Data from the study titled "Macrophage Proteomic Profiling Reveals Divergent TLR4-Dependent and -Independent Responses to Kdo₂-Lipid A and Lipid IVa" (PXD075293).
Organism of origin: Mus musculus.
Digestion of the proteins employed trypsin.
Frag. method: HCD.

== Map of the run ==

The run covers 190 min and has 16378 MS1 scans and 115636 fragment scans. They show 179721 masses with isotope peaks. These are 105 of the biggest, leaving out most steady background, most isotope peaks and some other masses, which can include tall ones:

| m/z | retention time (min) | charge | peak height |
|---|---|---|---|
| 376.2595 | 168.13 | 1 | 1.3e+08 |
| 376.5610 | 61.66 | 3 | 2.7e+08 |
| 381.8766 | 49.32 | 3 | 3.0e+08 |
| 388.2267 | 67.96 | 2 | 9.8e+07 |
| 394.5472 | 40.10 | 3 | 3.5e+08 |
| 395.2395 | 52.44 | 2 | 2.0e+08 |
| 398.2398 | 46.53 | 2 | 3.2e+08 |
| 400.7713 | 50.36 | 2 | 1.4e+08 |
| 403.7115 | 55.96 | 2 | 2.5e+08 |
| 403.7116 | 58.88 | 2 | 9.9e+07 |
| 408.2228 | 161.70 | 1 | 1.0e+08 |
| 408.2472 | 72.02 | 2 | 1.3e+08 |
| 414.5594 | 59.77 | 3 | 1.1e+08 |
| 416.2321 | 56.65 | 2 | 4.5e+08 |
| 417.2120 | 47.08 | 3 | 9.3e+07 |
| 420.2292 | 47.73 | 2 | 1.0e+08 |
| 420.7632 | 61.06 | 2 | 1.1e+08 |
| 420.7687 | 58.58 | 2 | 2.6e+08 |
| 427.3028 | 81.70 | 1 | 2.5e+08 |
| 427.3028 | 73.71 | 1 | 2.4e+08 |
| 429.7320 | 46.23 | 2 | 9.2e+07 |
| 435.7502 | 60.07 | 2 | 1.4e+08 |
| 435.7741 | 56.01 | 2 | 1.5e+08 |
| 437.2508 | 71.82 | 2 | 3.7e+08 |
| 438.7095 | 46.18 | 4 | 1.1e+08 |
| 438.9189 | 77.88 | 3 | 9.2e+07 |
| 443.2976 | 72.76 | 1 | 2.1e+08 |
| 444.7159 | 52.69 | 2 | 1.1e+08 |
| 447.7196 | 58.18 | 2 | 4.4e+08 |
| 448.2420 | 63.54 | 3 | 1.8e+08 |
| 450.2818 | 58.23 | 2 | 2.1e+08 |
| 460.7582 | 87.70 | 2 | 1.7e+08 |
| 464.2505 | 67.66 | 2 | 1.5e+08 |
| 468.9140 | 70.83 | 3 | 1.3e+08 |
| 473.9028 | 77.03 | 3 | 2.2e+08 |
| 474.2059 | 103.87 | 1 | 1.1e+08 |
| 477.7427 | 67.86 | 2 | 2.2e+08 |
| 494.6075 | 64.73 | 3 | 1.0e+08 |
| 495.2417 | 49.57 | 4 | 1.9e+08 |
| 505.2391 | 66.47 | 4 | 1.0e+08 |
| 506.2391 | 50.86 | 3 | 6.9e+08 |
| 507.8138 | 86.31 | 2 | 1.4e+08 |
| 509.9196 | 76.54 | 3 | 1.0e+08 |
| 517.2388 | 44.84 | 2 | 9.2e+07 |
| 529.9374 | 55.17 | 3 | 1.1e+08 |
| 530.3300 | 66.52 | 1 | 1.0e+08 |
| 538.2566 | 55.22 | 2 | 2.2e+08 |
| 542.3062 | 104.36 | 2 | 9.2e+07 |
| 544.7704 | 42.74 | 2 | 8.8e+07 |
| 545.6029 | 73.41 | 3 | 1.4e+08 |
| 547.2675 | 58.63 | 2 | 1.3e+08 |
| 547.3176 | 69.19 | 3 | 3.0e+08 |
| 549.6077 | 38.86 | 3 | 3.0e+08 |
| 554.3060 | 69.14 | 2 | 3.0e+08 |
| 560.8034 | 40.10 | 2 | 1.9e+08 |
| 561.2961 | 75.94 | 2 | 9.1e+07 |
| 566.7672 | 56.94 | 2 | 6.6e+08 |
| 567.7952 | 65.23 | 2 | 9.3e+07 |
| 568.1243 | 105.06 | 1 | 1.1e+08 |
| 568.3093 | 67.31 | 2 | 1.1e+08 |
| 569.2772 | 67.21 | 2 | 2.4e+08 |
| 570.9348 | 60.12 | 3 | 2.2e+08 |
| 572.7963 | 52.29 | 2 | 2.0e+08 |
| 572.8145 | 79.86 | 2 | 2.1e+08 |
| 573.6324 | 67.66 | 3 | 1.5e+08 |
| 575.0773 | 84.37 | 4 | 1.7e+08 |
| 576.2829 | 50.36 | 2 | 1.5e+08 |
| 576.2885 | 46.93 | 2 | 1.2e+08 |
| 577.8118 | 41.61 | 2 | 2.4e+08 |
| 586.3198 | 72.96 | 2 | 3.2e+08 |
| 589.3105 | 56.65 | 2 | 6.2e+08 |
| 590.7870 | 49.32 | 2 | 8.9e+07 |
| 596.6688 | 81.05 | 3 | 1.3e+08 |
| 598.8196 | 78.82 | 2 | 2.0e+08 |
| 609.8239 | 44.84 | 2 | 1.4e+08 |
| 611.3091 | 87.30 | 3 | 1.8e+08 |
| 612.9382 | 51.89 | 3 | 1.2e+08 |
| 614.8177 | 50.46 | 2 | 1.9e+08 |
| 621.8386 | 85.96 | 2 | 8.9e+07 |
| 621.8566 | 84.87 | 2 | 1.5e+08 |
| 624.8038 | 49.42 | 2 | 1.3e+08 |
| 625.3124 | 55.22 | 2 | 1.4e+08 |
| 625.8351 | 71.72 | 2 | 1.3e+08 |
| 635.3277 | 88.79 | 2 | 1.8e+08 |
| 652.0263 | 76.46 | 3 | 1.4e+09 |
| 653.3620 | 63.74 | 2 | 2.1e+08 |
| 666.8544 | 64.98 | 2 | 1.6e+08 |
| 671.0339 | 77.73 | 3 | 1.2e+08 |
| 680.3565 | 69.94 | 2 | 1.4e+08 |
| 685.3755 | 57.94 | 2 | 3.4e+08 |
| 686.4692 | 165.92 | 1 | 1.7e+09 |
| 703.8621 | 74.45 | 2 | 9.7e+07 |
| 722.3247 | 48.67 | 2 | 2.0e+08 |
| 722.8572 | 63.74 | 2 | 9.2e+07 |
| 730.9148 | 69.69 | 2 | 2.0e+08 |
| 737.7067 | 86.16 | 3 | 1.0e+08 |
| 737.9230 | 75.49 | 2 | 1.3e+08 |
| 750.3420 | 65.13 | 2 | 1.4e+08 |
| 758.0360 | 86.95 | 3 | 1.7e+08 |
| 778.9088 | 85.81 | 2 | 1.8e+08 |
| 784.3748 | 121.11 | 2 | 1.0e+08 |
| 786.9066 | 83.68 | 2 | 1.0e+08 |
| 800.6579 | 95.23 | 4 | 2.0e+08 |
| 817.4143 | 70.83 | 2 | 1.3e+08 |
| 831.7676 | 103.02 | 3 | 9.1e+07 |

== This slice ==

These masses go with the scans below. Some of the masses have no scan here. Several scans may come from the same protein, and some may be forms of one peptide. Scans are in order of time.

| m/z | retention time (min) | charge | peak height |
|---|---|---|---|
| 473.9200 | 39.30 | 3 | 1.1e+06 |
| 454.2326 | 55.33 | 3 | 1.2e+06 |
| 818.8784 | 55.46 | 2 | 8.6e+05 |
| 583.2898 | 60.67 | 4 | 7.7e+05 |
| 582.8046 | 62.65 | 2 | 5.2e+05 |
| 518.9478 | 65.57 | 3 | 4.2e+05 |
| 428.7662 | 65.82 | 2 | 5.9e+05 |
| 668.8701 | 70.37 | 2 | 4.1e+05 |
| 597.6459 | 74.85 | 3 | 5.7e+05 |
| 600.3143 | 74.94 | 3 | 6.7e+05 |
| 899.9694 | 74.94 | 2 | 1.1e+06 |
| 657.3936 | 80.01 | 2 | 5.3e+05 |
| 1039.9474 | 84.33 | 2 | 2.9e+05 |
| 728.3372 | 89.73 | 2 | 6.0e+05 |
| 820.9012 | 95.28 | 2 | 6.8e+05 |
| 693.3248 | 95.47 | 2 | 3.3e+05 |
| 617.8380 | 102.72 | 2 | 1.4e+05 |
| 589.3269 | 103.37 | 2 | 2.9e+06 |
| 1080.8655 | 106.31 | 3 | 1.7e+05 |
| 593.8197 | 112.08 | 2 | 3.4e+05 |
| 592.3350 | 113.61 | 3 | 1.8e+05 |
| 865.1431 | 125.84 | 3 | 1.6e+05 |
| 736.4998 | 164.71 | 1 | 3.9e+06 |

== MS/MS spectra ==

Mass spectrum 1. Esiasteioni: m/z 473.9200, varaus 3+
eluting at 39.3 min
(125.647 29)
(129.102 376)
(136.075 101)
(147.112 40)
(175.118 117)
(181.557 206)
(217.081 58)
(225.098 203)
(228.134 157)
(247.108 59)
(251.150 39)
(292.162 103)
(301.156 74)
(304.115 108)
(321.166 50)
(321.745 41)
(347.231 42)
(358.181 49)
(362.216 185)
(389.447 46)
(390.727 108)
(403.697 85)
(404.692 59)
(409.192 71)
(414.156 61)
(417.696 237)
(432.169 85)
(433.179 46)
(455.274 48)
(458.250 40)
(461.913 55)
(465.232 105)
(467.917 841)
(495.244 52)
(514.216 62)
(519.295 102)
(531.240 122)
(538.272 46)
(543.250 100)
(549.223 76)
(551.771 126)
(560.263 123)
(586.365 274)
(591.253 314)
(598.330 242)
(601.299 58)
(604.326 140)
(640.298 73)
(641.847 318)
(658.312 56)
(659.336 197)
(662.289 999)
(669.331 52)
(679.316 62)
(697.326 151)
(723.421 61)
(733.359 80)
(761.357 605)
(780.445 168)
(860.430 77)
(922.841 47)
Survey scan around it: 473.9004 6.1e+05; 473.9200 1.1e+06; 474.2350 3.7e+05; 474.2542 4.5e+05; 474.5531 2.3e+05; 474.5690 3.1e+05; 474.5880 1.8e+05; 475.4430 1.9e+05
Assignment: HSSASGIGHIQVAR
Certainty: 99%
Assignments:
* 175.118 = y1
* 225.098 = b2
* 228.134 = int. GIG
* 362.216 = y6++
* 390.727 = y7++
* 417.696 = b9++
* 455.274 = y4-H2O
* 465.232 = b10-H2O++
* 467.917 = parent-H2O+++
* 519.295 = y10++
* 538.272 = b11++
* 586.365 = y5
* 598.330 = y12++
* 640.298 = b7
* 641.847 = y13++
* 669.331 = a8
* 679.316 = b8-H2O
* 697.326 = b8
* 723.421 = y6
* 780.445 = y7

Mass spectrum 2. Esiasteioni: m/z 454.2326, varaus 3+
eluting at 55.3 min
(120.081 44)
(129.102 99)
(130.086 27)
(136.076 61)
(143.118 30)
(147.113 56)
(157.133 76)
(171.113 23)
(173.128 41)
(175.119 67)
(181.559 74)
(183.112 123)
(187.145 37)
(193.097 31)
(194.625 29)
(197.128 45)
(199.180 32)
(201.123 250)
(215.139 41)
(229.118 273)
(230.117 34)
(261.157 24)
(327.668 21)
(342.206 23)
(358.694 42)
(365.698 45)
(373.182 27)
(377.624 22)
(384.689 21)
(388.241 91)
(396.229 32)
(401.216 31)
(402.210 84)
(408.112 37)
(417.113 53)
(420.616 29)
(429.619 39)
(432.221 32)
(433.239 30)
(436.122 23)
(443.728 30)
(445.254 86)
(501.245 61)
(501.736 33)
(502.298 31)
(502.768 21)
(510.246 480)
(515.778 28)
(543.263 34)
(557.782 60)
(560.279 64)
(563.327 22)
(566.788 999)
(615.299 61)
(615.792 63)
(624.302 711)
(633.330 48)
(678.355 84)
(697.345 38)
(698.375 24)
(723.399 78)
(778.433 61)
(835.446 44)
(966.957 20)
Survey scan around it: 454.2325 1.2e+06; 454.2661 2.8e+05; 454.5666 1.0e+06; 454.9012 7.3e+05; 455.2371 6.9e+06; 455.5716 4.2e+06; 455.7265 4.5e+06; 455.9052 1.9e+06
Assignment: LDLDTSGVGDGRR
Certainty: 99%
Assignments:
* 175.119 = y1
* 194.625 = y3++
* 201.123 = a2
* 229.118 = b2
* 342.206 = b3
* 358.694 = y7++
* 388.241 = y3
* 402.210 = y8++
* 443.728 = y9-H2O++
* 501.245 = y10-H2O++
* 501.736 = y10-NH3++
* 510.246 = y10++
* 543.263 = y5-NH3
* 557.782 = y11-H2O++
* 566.788 = y11++
* 615.299 = y12-H2O++
* 615.792 = y12-NH3++
* 624.302 = y12++
* 698.375 = y7-H2O

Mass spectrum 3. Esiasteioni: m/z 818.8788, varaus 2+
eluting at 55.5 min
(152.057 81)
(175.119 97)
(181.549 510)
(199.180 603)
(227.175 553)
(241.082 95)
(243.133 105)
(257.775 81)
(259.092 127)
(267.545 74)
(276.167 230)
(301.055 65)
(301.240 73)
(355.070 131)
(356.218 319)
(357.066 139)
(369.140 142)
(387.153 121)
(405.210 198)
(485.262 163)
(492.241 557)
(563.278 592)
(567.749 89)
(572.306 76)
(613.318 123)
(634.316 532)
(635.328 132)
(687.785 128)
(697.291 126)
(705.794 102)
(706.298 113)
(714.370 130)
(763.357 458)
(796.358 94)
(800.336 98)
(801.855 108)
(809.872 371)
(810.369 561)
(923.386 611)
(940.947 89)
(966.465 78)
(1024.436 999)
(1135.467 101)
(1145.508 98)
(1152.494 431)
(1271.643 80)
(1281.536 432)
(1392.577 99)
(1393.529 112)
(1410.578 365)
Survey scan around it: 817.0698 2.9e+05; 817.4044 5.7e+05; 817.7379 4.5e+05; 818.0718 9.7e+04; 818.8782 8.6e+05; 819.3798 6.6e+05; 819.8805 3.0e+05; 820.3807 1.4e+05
Assignment: LLEEQTC(cam)EAASETR
Certainty: 99%
Assignments:
* 175.119 = y1
* 199.180 = a2
* 227.175 = b2
* 241.082 = int. EE-H2O
* 243.133 = int. LE
* 259.092 = int. EE
* 276.167 = y2
* 356.218 = b3
* 369.140 = int. EEQ-H2O
* 387.153 = int. EEQ
* 405.210 = y3
* 485.262 = b4
* 492.241 = y4
* 563.278 = y5
* 567.749 = y10-H2O++
* 613.318 = b5
* 634.316 = y6
* 705.794 = y12++
* 706.298 = y12++ M+1
* 714.370 = b6
* 763.357 = y7
* 809.872 = parent-H2O++
* 810.369 = parent-NH3++
* 923.386 = y8
* 1024.436 = y9
* 1135.467 = y10-NH3
* 1145.508 = b10
* 1152.494 = y10
* 1281.536 = y11
* 1392.577 = y12-H2O
* 1410.578 = y12

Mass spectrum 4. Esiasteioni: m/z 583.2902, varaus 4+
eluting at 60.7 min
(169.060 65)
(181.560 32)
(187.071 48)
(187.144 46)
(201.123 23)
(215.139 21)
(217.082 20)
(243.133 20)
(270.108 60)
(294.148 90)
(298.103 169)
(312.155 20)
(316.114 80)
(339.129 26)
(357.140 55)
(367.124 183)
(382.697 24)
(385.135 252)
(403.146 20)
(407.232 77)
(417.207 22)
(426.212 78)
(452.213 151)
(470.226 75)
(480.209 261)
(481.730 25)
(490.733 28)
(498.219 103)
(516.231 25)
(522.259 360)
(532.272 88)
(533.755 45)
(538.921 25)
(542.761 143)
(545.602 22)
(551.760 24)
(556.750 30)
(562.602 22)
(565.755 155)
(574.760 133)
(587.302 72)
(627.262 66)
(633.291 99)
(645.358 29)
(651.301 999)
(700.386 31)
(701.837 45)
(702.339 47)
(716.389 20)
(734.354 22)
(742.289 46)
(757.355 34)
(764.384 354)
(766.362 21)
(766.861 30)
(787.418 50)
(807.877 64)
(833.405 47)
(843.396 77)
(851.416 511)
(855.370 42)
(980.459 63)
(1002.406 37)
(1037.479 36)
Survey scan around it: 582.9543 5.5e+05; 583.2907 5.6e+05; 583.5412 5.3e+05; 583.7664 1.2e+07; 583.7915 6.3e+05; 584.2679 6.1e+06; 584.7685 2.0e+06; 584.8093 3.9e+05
Assignment: IVDRPGDHDHETLEAIAENAK
Certainty: 60%
Other contenders: something else (40%)
Assignments:
* 201.123 = y2-NH3
* 532.272 = y5
* 538.921 = b14+++
* 562.602 = b15+++
* 645.358 = y6
* 716.389 = y7
* 734.354 = b13-H2O++
* 807.877 = b14++
* 843.396 = b15++
Likely co-fragmented peptide: EGESLEDLM(ox)K (2+), giving b2 187.071, y2 294.148, b3 316.114, b4 403.146, y3 407.232, b5 516.231, y4 522.259, y5 651.301, y6 764.384, y7 851.416, y8 980.459, y9 1037.479

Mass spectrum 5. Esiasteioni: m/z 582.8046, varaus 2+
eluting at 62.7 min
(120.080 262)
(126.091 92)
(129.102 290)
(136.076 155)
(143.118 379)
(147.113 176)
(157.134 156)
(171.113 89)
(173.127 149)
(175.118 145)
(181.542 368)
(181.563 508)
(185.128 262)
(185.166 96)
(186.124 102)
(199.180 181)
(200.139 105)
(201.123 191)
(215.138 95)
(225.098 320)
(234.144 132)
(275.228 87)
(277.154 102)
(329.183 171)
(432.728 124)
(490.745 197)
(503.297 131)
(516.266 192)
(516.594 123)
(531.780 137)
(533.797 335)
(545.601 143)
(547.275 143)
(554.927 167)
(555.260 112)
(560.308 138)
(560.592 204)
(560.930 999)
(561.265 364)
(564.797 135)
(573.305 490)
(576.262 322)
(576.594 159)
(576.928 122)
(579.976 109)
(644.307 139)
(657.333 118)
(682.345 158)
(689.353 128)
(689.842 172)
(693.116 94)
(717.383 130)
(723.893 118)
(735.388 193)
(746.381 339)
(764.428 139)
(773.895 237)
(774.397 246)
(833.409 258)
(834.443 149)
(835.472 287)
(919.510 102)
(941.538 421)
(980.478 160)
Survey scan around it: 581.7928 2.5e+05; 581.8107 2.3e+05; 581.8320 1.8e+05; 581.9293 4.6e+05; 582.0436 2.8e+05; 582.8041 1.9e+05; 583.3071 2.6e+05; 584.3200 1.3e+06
Assignment: IAFSGEGQSLR
Certainty: 99%
Assignments:
* 120.080 = immonium F
* 157.134 = a2
* 175.118 = y1
* 185.128 = b2
* 490.745 = y9++
* 503.297 = y4
* 560.308 = y5
* 644.307 = b7-H2O
* 689.353 = y6
* 746.381 = y7
* 833.409 = y8
* 980.478 = y9

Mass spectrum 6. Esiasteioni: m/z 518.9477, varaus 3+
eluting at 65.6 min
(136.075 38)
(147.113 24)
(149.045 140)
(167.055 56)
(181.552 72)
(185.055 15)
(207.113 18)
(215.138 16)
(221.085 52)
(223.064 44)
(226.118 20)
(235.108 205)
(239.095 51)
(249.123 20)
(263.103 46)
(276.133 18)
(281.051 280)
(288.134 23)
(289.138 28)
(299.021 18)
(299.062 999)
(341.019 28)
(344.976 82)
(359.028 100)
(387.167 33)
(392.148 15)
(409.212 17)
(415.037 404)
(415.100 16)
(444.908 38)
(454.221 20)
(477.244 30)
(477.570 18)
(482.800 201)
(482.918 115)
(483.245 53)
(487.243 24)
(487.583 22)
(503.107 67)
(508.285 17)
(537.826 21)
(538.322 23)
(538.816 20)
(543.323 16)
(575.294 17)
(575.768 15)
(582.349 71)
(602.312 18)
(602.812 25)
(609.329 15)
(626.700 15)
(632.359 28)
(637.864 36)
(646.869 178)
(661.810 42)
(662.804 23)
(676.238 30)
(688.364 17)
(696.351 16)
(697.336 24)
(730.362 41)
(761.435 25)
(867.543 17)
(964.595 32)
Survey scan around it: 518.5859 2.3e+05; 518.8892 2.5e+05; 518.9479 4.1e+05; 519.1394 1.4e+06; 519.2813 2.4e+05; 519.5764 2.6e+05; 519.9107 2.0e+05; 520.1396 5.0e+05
Assignment: DFEAQPPVKPGLTR
Certainty: 90%
Assignments:
* 235.108 = a2
* 263.103 = b2
* 392.148 = b3
* 482.800 = y9++
* 537.826 = y10-H2O++
* 538.322 = y10-NH3++
* 543.323 = y5
* 582.349 = y11++
* 637.864 = y12-H2O++
* 646.869 = y12++
* 867.543 = y8
* 964.595 = y9

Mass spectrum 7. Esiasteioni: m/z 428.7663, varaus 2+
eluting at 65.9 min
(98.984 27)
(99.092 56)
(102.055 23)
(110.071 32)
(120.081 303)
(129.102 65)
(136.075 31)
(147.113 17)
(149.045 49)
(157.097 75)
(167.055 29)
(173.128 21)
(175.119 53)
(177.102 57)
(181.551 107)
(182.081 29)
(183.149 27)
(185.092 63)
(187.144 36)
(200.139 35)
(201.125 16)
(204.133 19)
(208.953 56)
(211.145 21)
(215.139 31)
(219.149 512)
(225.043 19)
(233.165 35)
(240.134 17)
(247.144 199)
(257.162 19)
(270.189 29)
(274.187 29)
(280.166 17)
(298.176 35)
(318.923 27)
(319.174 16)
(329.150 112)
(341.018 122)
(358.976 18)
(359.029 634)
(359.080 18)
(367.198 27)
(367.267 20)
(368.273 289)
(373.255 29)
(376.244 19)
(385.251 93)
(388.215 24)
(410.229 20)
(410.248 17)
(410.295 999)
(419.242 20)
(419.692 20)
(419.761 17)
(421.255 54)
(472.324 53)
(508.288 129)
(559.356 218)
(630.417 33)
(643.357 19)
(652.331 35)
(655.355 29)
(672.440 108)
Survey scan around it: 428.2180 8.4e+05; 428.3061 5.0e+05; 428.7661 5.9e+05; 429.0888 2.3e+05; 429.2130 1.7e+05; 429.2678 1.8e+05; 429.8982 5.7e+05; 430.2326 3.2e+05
Assignment: SPLSVVVR
Certainty: 99%
Assignments:
* 157.097 = a2
* 175.119 = y1
* 185.092 = b2
* 257.162 = y2-NH3
* 274.187 = y2
* 280.166 = b3-H2O
* 298.176 = b3
* 367.198 = b4-H2O
* 373.255 = y3
* 376.244 = y7-H2O++
* 385.251 = y7++
* 419.761 = parent-H2O++
* 472.324 = y4
* 559.356 = y5
* 672.440 = y6

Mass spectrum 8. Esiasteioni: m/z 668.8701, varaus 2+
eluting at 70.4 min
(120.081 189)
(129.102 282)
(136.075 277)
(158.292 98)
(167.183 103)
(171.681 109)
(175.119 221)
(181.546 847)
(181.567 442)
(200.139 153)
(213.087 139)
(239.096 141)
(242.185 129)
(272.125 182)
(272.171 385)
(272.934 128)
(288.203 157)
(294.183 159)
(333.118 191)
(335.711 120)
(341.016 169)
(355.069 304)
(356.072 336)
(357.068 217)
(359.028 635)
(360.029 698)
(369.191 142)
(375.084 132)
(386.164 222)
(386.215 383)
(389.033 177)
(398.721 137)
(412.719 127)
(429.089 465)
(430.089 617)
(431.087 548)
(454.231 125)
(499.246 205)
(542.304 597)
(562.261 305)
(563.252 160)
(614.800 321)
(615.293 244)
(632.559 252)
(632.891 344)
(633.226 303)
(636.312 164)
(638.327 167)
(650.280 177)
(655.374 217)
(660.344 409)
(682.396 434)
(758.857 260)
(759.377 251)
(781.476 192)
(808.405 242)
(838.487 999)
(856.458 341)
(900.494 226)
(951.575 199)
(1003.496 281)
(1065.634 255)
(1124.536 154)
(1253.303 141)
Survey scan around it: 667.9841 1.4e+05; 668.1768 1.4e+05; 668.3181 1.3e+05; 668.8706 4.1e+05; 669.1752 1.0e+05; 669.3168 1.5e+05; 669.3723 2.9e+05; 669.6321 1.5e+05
Assignment: DGVNLGVTGHVLR
Certainty: 99%
Assignments:
* 175.119 = y1
* 272.125 = b3
* 288.203 = y2
* 386.164 = b4
* 499.246 = b5
* 682.396 = y6
* 781.476 = y7
* 838.487 = y8
* 951.575 = y9
* 1065.634 = y10

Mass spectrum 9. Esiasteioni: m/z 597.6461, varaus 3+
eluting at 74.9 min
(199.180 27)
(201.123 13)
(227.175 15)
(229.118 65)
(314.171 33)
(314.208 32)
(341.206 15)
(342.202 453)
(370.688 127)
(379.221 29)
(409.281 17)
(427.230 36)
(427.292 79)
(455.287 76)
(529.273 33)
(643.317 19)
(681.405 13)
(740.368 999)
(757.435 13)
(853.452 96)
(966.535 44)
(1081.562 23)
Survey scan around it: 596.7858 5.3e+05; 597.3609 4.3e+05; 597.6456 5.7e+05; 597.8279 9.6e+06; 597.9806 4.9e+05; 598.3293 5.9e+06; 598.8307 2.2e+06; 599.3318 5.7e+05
Assignment: GILLC(cam)HVDSDPPAQLR
Certainty: 60%
Other contenders: something else (40%)
Assignments:
* 341.206 = y6++
* 681.405 = y6
Likely co-fragmented peptide: IDIIPNPQER (2+), giving b2 229.118, b3 342.202, b4 455.287, y4 529.273, y5 643.317, y6 740.368, y7 853.452, y8 966.535, y9 1081.562

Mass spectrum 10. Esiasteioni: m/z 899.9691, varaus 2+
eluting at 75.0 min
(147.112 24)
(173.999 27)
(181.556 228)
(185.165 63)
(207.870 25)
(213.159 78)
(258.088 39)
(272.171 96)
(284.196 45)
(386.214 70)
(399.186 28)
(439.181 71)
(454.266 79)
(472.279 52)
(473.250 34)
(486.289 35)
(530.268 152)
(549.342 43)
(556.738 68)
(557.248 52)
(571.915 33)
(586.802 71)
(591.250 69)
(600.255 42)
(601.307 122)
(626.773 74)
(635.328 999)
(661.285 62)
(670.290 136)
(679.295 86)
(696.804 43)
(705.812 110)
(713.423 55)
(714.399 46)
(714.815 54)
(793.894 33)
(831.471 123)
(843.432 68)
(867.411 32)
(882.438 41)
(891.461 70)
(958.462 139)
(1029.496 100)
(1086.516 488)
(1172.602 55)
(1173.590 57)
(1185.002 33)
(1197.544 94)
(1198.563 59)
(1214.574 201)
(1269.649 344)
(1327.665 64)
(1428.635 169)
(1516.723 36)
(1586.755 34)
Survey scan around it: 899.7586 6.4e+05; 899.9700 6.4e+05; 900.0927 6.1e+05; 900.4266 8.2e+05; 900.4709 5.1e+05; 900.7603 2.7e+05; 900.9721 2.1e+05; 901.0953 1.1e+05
Assignment: LVASTLQGADELAGSNPR
Certainty: 99%
Assignments:
* 185.165 = a2
* 213.159 = b2
* 272.171 = y2
* 284.196 = b3
* 386.214 = y3
* 454.266 = b5-H2O
* 472.279 = b5
* 473.250 = y4
* 530.268 = y5
* 601.307 = y6
* 713.423 = b7
* 714.399 = y7
* 793.894 = y16++
* 843.432 = y8
* 891.461 = parent-NH3++
* 958.462 = y9
* 1029.496 = y10
* 1086.516 = y11
* 1197.544 = y12-NH3
* 1214.574 = y12
* 1269.649 = b13
* 1327.665 = y13
* 1586.755 = y16

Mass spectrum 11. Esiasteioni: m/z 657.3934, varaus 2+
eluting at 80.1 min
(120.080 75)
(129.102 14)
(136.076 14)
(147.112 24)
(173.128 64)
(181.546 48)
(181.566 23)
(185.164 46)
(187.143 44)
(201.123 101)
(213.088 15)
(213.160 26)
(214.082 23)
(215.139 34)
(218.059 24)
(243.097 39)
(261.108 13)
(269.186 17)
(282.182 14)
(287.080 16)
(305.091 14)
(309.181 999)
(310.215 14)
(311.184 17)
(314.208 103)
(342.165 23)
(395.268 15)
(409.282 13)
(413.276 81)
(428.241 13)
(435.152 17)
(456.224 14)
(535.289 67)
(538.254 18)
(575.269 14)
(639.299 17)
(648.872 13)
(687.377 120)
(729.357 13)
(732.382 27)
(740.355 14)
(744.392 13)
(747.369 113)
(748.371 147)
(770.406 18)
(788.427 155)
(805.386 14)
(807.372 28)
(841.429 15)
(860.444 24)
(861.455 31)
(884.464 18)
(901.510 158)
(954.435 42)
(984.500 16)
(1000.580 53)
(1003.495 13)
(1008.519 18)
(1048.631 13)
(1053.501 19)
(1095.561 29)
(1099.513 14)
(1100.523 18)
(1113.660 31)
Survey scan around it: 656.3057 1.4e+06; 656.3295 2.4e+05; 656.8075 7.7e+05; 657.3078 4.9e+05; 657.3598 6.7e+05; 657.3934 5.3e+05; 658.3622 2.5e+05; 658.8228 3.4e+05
Assignment: TVLVITPSNTLR
Certainty: 90%
Assignments:
* 173.128 = a2
* 201.123 = b2
* 314.208 = b3
* 395.268 = b4-H2O
* 413.276 = b4
* 687.377 = y6
* 788.427 = y7
* 901.510 = y8
* 1000.580 = y9
* 1113.660 = y10

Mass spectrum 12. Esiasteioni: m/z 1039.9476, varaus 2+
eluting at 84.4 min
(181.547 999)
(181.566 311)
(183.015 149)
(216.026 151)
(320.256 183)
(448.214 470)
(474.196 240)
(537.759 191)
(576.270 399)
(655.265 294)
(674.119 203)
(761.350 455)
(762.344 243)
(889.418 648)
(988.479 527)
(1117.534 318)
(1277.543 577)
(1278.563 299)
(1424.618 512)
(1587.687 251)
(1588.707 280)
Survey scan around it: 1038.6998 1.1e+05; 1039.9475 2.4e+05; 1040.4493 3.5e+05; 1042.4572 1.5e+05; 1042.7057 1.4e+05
Assignment: ADTGFYFC(cam)EVQNAQGSER
Certainty: 99%
Assignments:
* 448.214 = y4
* 474.196 = b5-H2O
* 576.270 = y5
* 655.265 = b6
* 761.350 = y7
* 889.418 = y8
* 988.479 = y9
* 1117.534 = y10
* 1277.543 = y11
* 1424.618 = y12
* 1587.687 = y13

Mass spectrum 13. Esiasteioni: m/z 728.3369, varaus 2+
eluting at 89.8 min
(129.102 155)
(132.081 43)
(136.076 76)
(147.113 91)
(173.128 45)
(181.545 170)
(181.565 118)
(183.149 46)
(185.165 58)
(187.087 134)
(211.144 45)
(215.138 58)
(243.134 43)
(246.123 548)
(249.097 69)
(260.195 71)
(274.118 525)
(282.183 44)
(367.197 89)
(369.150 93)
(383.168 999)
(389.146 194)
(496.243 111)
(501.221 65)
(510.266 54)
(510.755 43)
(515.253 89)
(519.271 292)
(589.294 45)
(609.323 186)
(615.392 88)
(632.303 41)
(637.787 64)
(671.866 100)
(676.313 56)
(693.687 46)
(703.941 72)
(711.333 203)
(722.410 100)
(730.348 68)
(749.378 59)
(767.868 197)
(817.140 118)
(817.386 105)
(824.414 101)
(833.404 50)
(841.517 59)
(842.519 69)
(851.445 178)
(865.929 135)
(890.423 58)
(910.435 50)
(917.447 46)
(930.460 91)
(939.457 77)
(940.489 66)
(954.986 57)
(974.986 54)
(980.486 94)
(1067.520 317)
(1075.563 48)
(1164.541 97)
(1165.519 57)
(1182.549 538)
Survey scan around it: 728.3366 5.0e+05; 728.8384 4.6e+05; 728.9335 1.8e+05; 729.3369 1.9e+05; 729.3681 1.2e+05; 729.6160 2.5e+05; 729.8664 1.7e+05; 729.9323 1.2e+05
Assignment: SWDSEEILEGYK
Certainty: 99%
Assignments:
* 129.102 = y1-H2O
* 136.076 = immonium Y
* 147.113 = y1
* 246.123 = a2
* 274.118 = b2
* 367.197 = y3
* 389.146 = b3
* 496.243 = y4
* 609.323 = y5
* 676.313 = y11-NH3++
* 722.410 = y6
* 851.445 = y7
* 980.486 = y8
* 1067.520 = y9
* 1164.541 = y10-H2O
* 1165.519 = y10-NH3
* 1182.549 = y10

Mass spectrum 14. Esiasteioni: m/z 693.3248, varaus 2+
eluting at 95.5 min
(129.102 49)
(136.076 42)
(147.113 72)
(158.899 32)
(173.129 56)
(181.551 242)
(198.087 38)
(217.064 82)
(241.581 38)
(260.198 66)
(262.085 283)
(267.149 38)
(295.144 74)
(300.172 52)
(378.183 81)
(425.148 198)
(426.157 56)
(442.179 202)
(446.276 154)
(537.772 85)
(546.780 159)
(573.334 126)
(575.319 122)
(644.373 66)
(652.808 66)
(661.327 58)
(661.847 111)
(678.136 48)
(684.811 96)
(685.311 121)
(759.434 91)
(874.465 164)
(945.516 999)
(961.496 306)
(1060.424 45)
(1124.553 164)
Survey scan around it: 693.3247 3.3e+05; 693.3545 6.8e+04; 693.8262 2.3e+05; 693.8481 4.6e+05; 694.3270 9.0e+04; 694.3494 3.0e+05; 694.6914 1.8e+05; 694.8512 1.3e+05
Assignment: M(ox)NYSDAIEWLK
Certainty: 99%
Assignments:
* 129.102 = y1-H2O
* 136.076 = immonium Y
* 147.113 = y1
* 198.087 = b2-CH4SO
* 260.198 = y2
* 262.085 = b2
* 425.148 = b3
* 446.276 = y3
* 575.319 = y4
* 661.327 = parent-CH4SO++
* 684.811 = parent-NH3++
* 685.311 = parent-NH3++ M+1
* 759.434 = y6
* 874.465 = y7
* 961.496 = y8
* 1124.553 = y9

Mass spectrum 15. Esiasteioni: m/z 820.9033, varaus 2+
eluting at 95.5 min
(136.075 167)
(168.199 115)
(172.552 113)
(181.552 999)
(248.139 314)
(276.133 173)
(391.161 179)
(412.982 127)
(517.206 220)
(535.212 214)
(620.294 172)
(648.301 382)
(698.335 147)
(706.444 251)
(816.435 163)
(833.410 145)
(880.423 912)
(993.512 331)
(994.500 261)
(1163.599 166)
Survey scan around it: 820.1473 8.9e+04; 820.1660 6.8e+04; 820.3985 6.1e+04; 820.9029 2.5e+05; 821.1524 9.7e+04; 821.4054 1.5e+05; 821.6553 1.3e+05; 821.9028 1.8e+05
Assignment: (cam)-AFDSGIIPM(ox)EFVNK
Certainty: 35%
Other contenders: something else (65%)
Assignments:
* 248.139 = a2
* 276.133 = b2
* 391.161 = b3
* 517.206 = b5-H2O
* 535.212 = b5
* 648.301 = b6
* 880.423 = y7
* 993.512 = y8
* 1163.599 = y10

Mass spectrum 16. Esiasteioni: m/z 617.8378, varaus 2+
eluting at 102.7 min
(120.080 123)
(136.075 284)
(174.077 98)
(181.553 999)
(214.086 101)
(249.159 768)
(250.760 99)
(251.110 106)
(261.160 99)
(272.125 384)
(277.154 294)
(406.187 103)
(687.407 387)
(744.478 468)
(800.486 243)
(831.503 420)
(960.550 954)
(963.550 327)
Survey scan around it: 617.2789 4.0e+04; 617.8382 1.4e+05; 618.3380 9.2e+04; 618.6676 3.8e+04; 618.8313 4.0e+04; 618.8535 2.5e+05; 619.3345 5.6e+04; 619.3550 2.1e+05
Assignment: DGVYILD(cam)LAAK
Certainty: 30%
Other contenders: DGVYILDLAAK(cam) (5%); something else (65%)
Assignments, taking the likeliest candidate:
* 136.075 = immonium Y
* 272.125 = b3
* 687.407 = y6
* 800.486 = y7
* 963.550 = y8

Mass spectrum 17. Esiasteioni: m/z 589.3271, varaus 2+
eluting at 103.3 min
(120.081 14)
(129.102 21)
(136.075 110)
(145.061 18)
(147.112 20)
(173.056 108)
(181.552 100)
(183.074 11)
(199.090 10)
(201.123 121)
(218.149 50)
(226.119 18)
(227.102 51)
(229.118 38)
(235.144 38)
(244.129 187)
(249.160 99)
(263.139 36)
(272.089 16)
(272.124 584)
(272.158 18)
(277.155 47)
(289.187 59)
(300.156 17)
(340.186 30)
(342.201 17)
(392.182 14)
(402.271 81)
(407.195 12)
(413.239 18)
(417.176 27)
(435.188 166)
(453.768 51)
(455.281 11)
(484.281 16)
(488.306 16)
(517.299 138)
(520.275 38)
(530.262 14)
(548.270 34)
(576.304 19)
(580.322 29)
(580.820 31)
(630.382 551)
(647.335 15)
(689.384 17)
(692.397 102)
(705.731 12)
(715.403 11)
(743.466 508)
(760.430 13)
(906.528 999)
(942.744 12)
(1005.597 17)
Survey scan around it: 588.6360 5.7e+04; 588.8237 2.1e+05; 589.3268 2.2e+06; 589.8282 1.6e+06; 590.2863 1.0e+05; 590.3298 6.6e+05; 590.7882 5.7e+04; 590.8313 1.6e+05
Assignment: DGVYILDLAAK
Certainty: 99%
Assignments:
* 129.102 = y1-H2O
* 136.075 = immonium Y
* 145.061 = a2
* 147.112 = y1
* 173.056 = b2
* 201.123 = y2-NH3
* 218.149 = y2
* 229.118 = int. LD
* 235.144 = int. VY-CO
* 244.129 = a3
* 249.160 = int. YI-CO
* 263.139 = int. VY
* 272.124 = b3
* 272.158 = y3-NH3
* 277.155 = int. YI
* 289.187 = y3
* 300.156 = int. DLA
* 342.201 = int. ILD
* 402.271 = y4
* 407.195 = a4
* 413.239 = int. LDLA
* 417.176 = b4-H2O
* 435.188 = b4
* 453.768 = y8++
* 517.299 = y5
* 520.275 = a5
* 530.262 = b5-H2O
* 548.270 = b5
* 580.322 = parent-H2O++
* 580.820 = parent-H2O++ M+1
* 630.382 = y6
* 743.466 = y7
* 906.528 = y8
* 1005.597 = y9

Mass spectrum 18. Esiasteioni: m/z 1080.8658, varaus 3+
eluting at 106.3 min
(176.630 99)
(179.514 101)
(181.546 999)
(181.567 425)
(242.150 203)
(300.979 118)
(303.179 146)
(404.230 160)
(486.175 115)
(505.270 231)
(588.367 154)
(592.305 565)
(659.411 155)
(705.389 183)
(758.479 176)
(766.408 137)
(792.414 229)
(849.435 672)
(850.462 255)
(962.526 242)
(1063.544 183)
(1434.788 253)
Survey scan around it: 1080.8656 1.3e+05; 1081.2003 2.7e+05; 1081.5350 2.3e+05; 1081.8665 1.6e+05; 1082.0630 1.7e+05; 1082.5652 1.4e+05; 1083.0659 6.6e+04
Assignment: LQVQDVTLGDGNTYVC(cam)TAQNTLGSISTTQR
Certainty: 90%
Assignments:
* 242.150 = b2
* 303.179 = y2
* 404.230 = y3
* 505.270 = y4
* 592.305 = y5
* 705.389 = y6
* 766.408 = b7-H2O
* 792.414 = y7
* 849.435 = y8
* 962.526 = y9

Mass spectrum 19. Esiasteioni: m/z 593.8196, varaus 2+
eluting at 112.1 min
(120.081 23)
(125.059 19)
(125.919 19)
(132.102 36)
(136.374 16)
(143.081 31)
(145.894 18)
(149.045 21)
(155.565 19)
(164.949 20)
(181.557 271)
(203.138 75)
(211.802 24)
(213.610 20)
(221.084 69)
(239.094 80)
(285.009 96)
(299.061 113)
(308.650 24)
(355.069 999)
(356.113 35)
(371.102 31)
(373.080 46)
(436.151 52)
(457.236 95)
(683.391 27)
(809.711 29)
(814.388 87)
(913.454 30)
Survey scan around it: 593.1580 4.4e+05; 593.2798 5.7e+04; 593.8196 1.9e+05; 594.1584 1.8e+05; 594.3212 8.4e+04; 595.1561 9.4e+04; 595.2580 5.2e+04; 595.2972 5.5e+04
Assignment: NTIQEEVVAAL
Certainty: 90%
Assignments:
* 132.102 = y1
* 203.138 = y2
* 457.236 = b4
* 814.388 = b7
* 913.454 = b8

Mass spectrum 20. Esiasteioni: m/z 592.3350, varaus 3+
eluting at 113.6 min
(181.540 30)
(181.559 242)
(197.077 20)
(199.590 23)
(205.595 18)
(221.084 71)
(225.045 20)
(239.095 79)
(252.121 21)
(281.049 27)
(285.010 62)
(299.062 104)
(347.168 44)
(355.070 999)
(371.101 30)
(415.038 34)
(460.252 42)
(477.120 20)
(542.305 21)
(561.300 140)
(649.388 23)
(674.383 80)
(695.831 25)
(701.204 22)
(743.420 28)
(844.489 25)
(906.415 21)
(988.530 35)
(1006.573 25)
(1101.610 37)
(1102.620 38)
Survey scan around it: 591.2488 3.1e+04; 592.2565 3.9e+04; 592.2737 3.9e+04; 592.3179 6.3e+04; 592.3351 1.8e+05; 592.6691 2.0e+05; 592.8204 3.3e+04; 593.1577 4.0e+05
Assignment: KDLVSSLTSGLLTIGDR
Certainty: 90%
Assignments:
* 347.168 = y3
* 460.252 = y4
* 542.305 = b11-H2O++
* 561.300 = y5
* 674.383 = y6
* 988.530 = b10
* 1101.610 = b11
* 1102.620 = b11 M+1

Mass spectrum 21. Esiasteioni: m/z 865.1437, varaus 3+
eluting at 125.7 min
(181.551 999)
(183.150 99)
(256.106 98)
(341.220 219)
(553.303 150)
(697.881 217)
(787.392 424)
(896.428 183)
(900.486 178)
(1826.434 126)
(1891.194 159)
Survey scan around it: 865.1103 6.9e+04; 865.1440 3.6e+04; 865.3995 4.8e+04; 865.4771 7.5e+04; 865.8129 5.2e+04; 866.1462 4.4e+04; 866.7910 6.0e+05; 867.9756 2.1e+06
Assignment: LLTEDGAQLSAPVVLSVLYAPDPPK
Certainty: 60%
Other contenders: something else (40%)
Assignments:
* 341.220 = y3
* 553.303 = y5
* 787.392 = y7
* 900.486 = y8

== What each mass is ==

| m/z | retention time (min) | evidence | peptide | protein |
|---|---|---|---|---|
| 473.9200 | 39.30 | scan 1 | HSSASGIGHIQVAR | Siglec1 |
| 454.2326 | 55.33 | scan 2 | LDLDTSGVGDGRR | Siglec1 |
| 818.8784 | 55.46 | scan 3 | LLEEQTC(cam)EAASETR | Akap8 |
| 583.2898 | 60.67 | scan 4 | IVDRPGDHDHETLEAIAENAK (uncertain) | Trnt1, if the peptide is right |
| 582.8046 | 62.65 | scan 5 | IAFSGEGQSLR | Ufd1 |
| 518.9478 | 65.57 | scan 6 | DFEAQPPVKPGLTR | Sash1 |
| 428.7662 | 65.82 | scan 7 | SPLSVVVR | Siglec1 |
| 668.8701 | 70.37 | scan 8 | DGVNLGVTGHVLR | Siglec1 |
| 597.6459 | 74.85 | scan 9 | GILLC(cam)HVDSDPPAQLR (uncertain) | Siglec1, if the peptide is right |
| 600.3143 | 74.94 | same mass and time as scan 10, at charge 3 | LVASTLQGADELAGSNPR | Siglec1 |
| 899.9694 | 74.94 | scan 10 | LVASTLQGADELAGSNPR | Siglec1 |
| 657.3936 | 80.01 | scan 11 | TVLVITPSNTLR | Siglec1 |
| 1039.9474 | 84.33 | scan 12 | ADTGFYFC(cam)EVQNAQGSER | Siglec1 |
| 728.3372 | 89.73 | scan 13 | SWDSEEILEGYK | Nars1 |
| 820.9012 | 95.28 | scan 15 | (cam)-AFDSGIIPM(ox)EFVNK (only a guess) | Acly, if the peptide is right |
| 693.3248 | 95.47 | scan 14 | M(ox)NYSDAIEWLK | Nars1 |
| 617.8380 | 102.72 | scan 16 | DGVYILD(cam)LAAK (only a guess) | Acly, if the peptide is right |
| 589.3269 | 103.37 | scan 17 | DGVYILDLAAK | Acly |
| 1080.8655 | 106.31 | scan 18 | LQVQDVTLGDGNTYVC(cam)TAQNTLGSISTTQR | Siglec1 |
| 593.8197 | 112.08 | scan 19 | NTIQEEVVAAL | Siglec1 |
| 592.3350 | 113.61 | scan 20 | KDLVSSLTSGLLTIGDR | Acly |
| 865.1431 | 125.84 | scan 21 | LLTEDGAQLSAPVVLSVLYAPDPPK (uncertain) | Siglec1, if the peptide is right |
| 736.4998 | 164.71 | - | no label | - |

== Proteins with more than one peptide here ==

- Scans 1, 2, 7, 8, 10, 11, 12, 18 and 19: 9 peptides of Sialoadhesin (Siglec1, Q62230). These scans cover residues 280-292, 384-401, 403-410, 608-620, 705-716, 1019-1036, 1389-1402, 1407-1436 and 1685-1695 of its 1695 residues. Scans 9 and 21 may belong here too.
- Scans 13 and 14: 2 peptides of Asparagine--tRNA ligase, cytoplasmic (Nars1, Q8BP47). These scans cover residues 402-412 and 490-501 of its 559 residues.
- Scans 17 and 20: 2 peptides of ATP-citrate synthase (Acly, Q91V92). These scans cover residues 210-220 and 908-924 of its 1091 residues. Scans 15 and 16 may belong here too.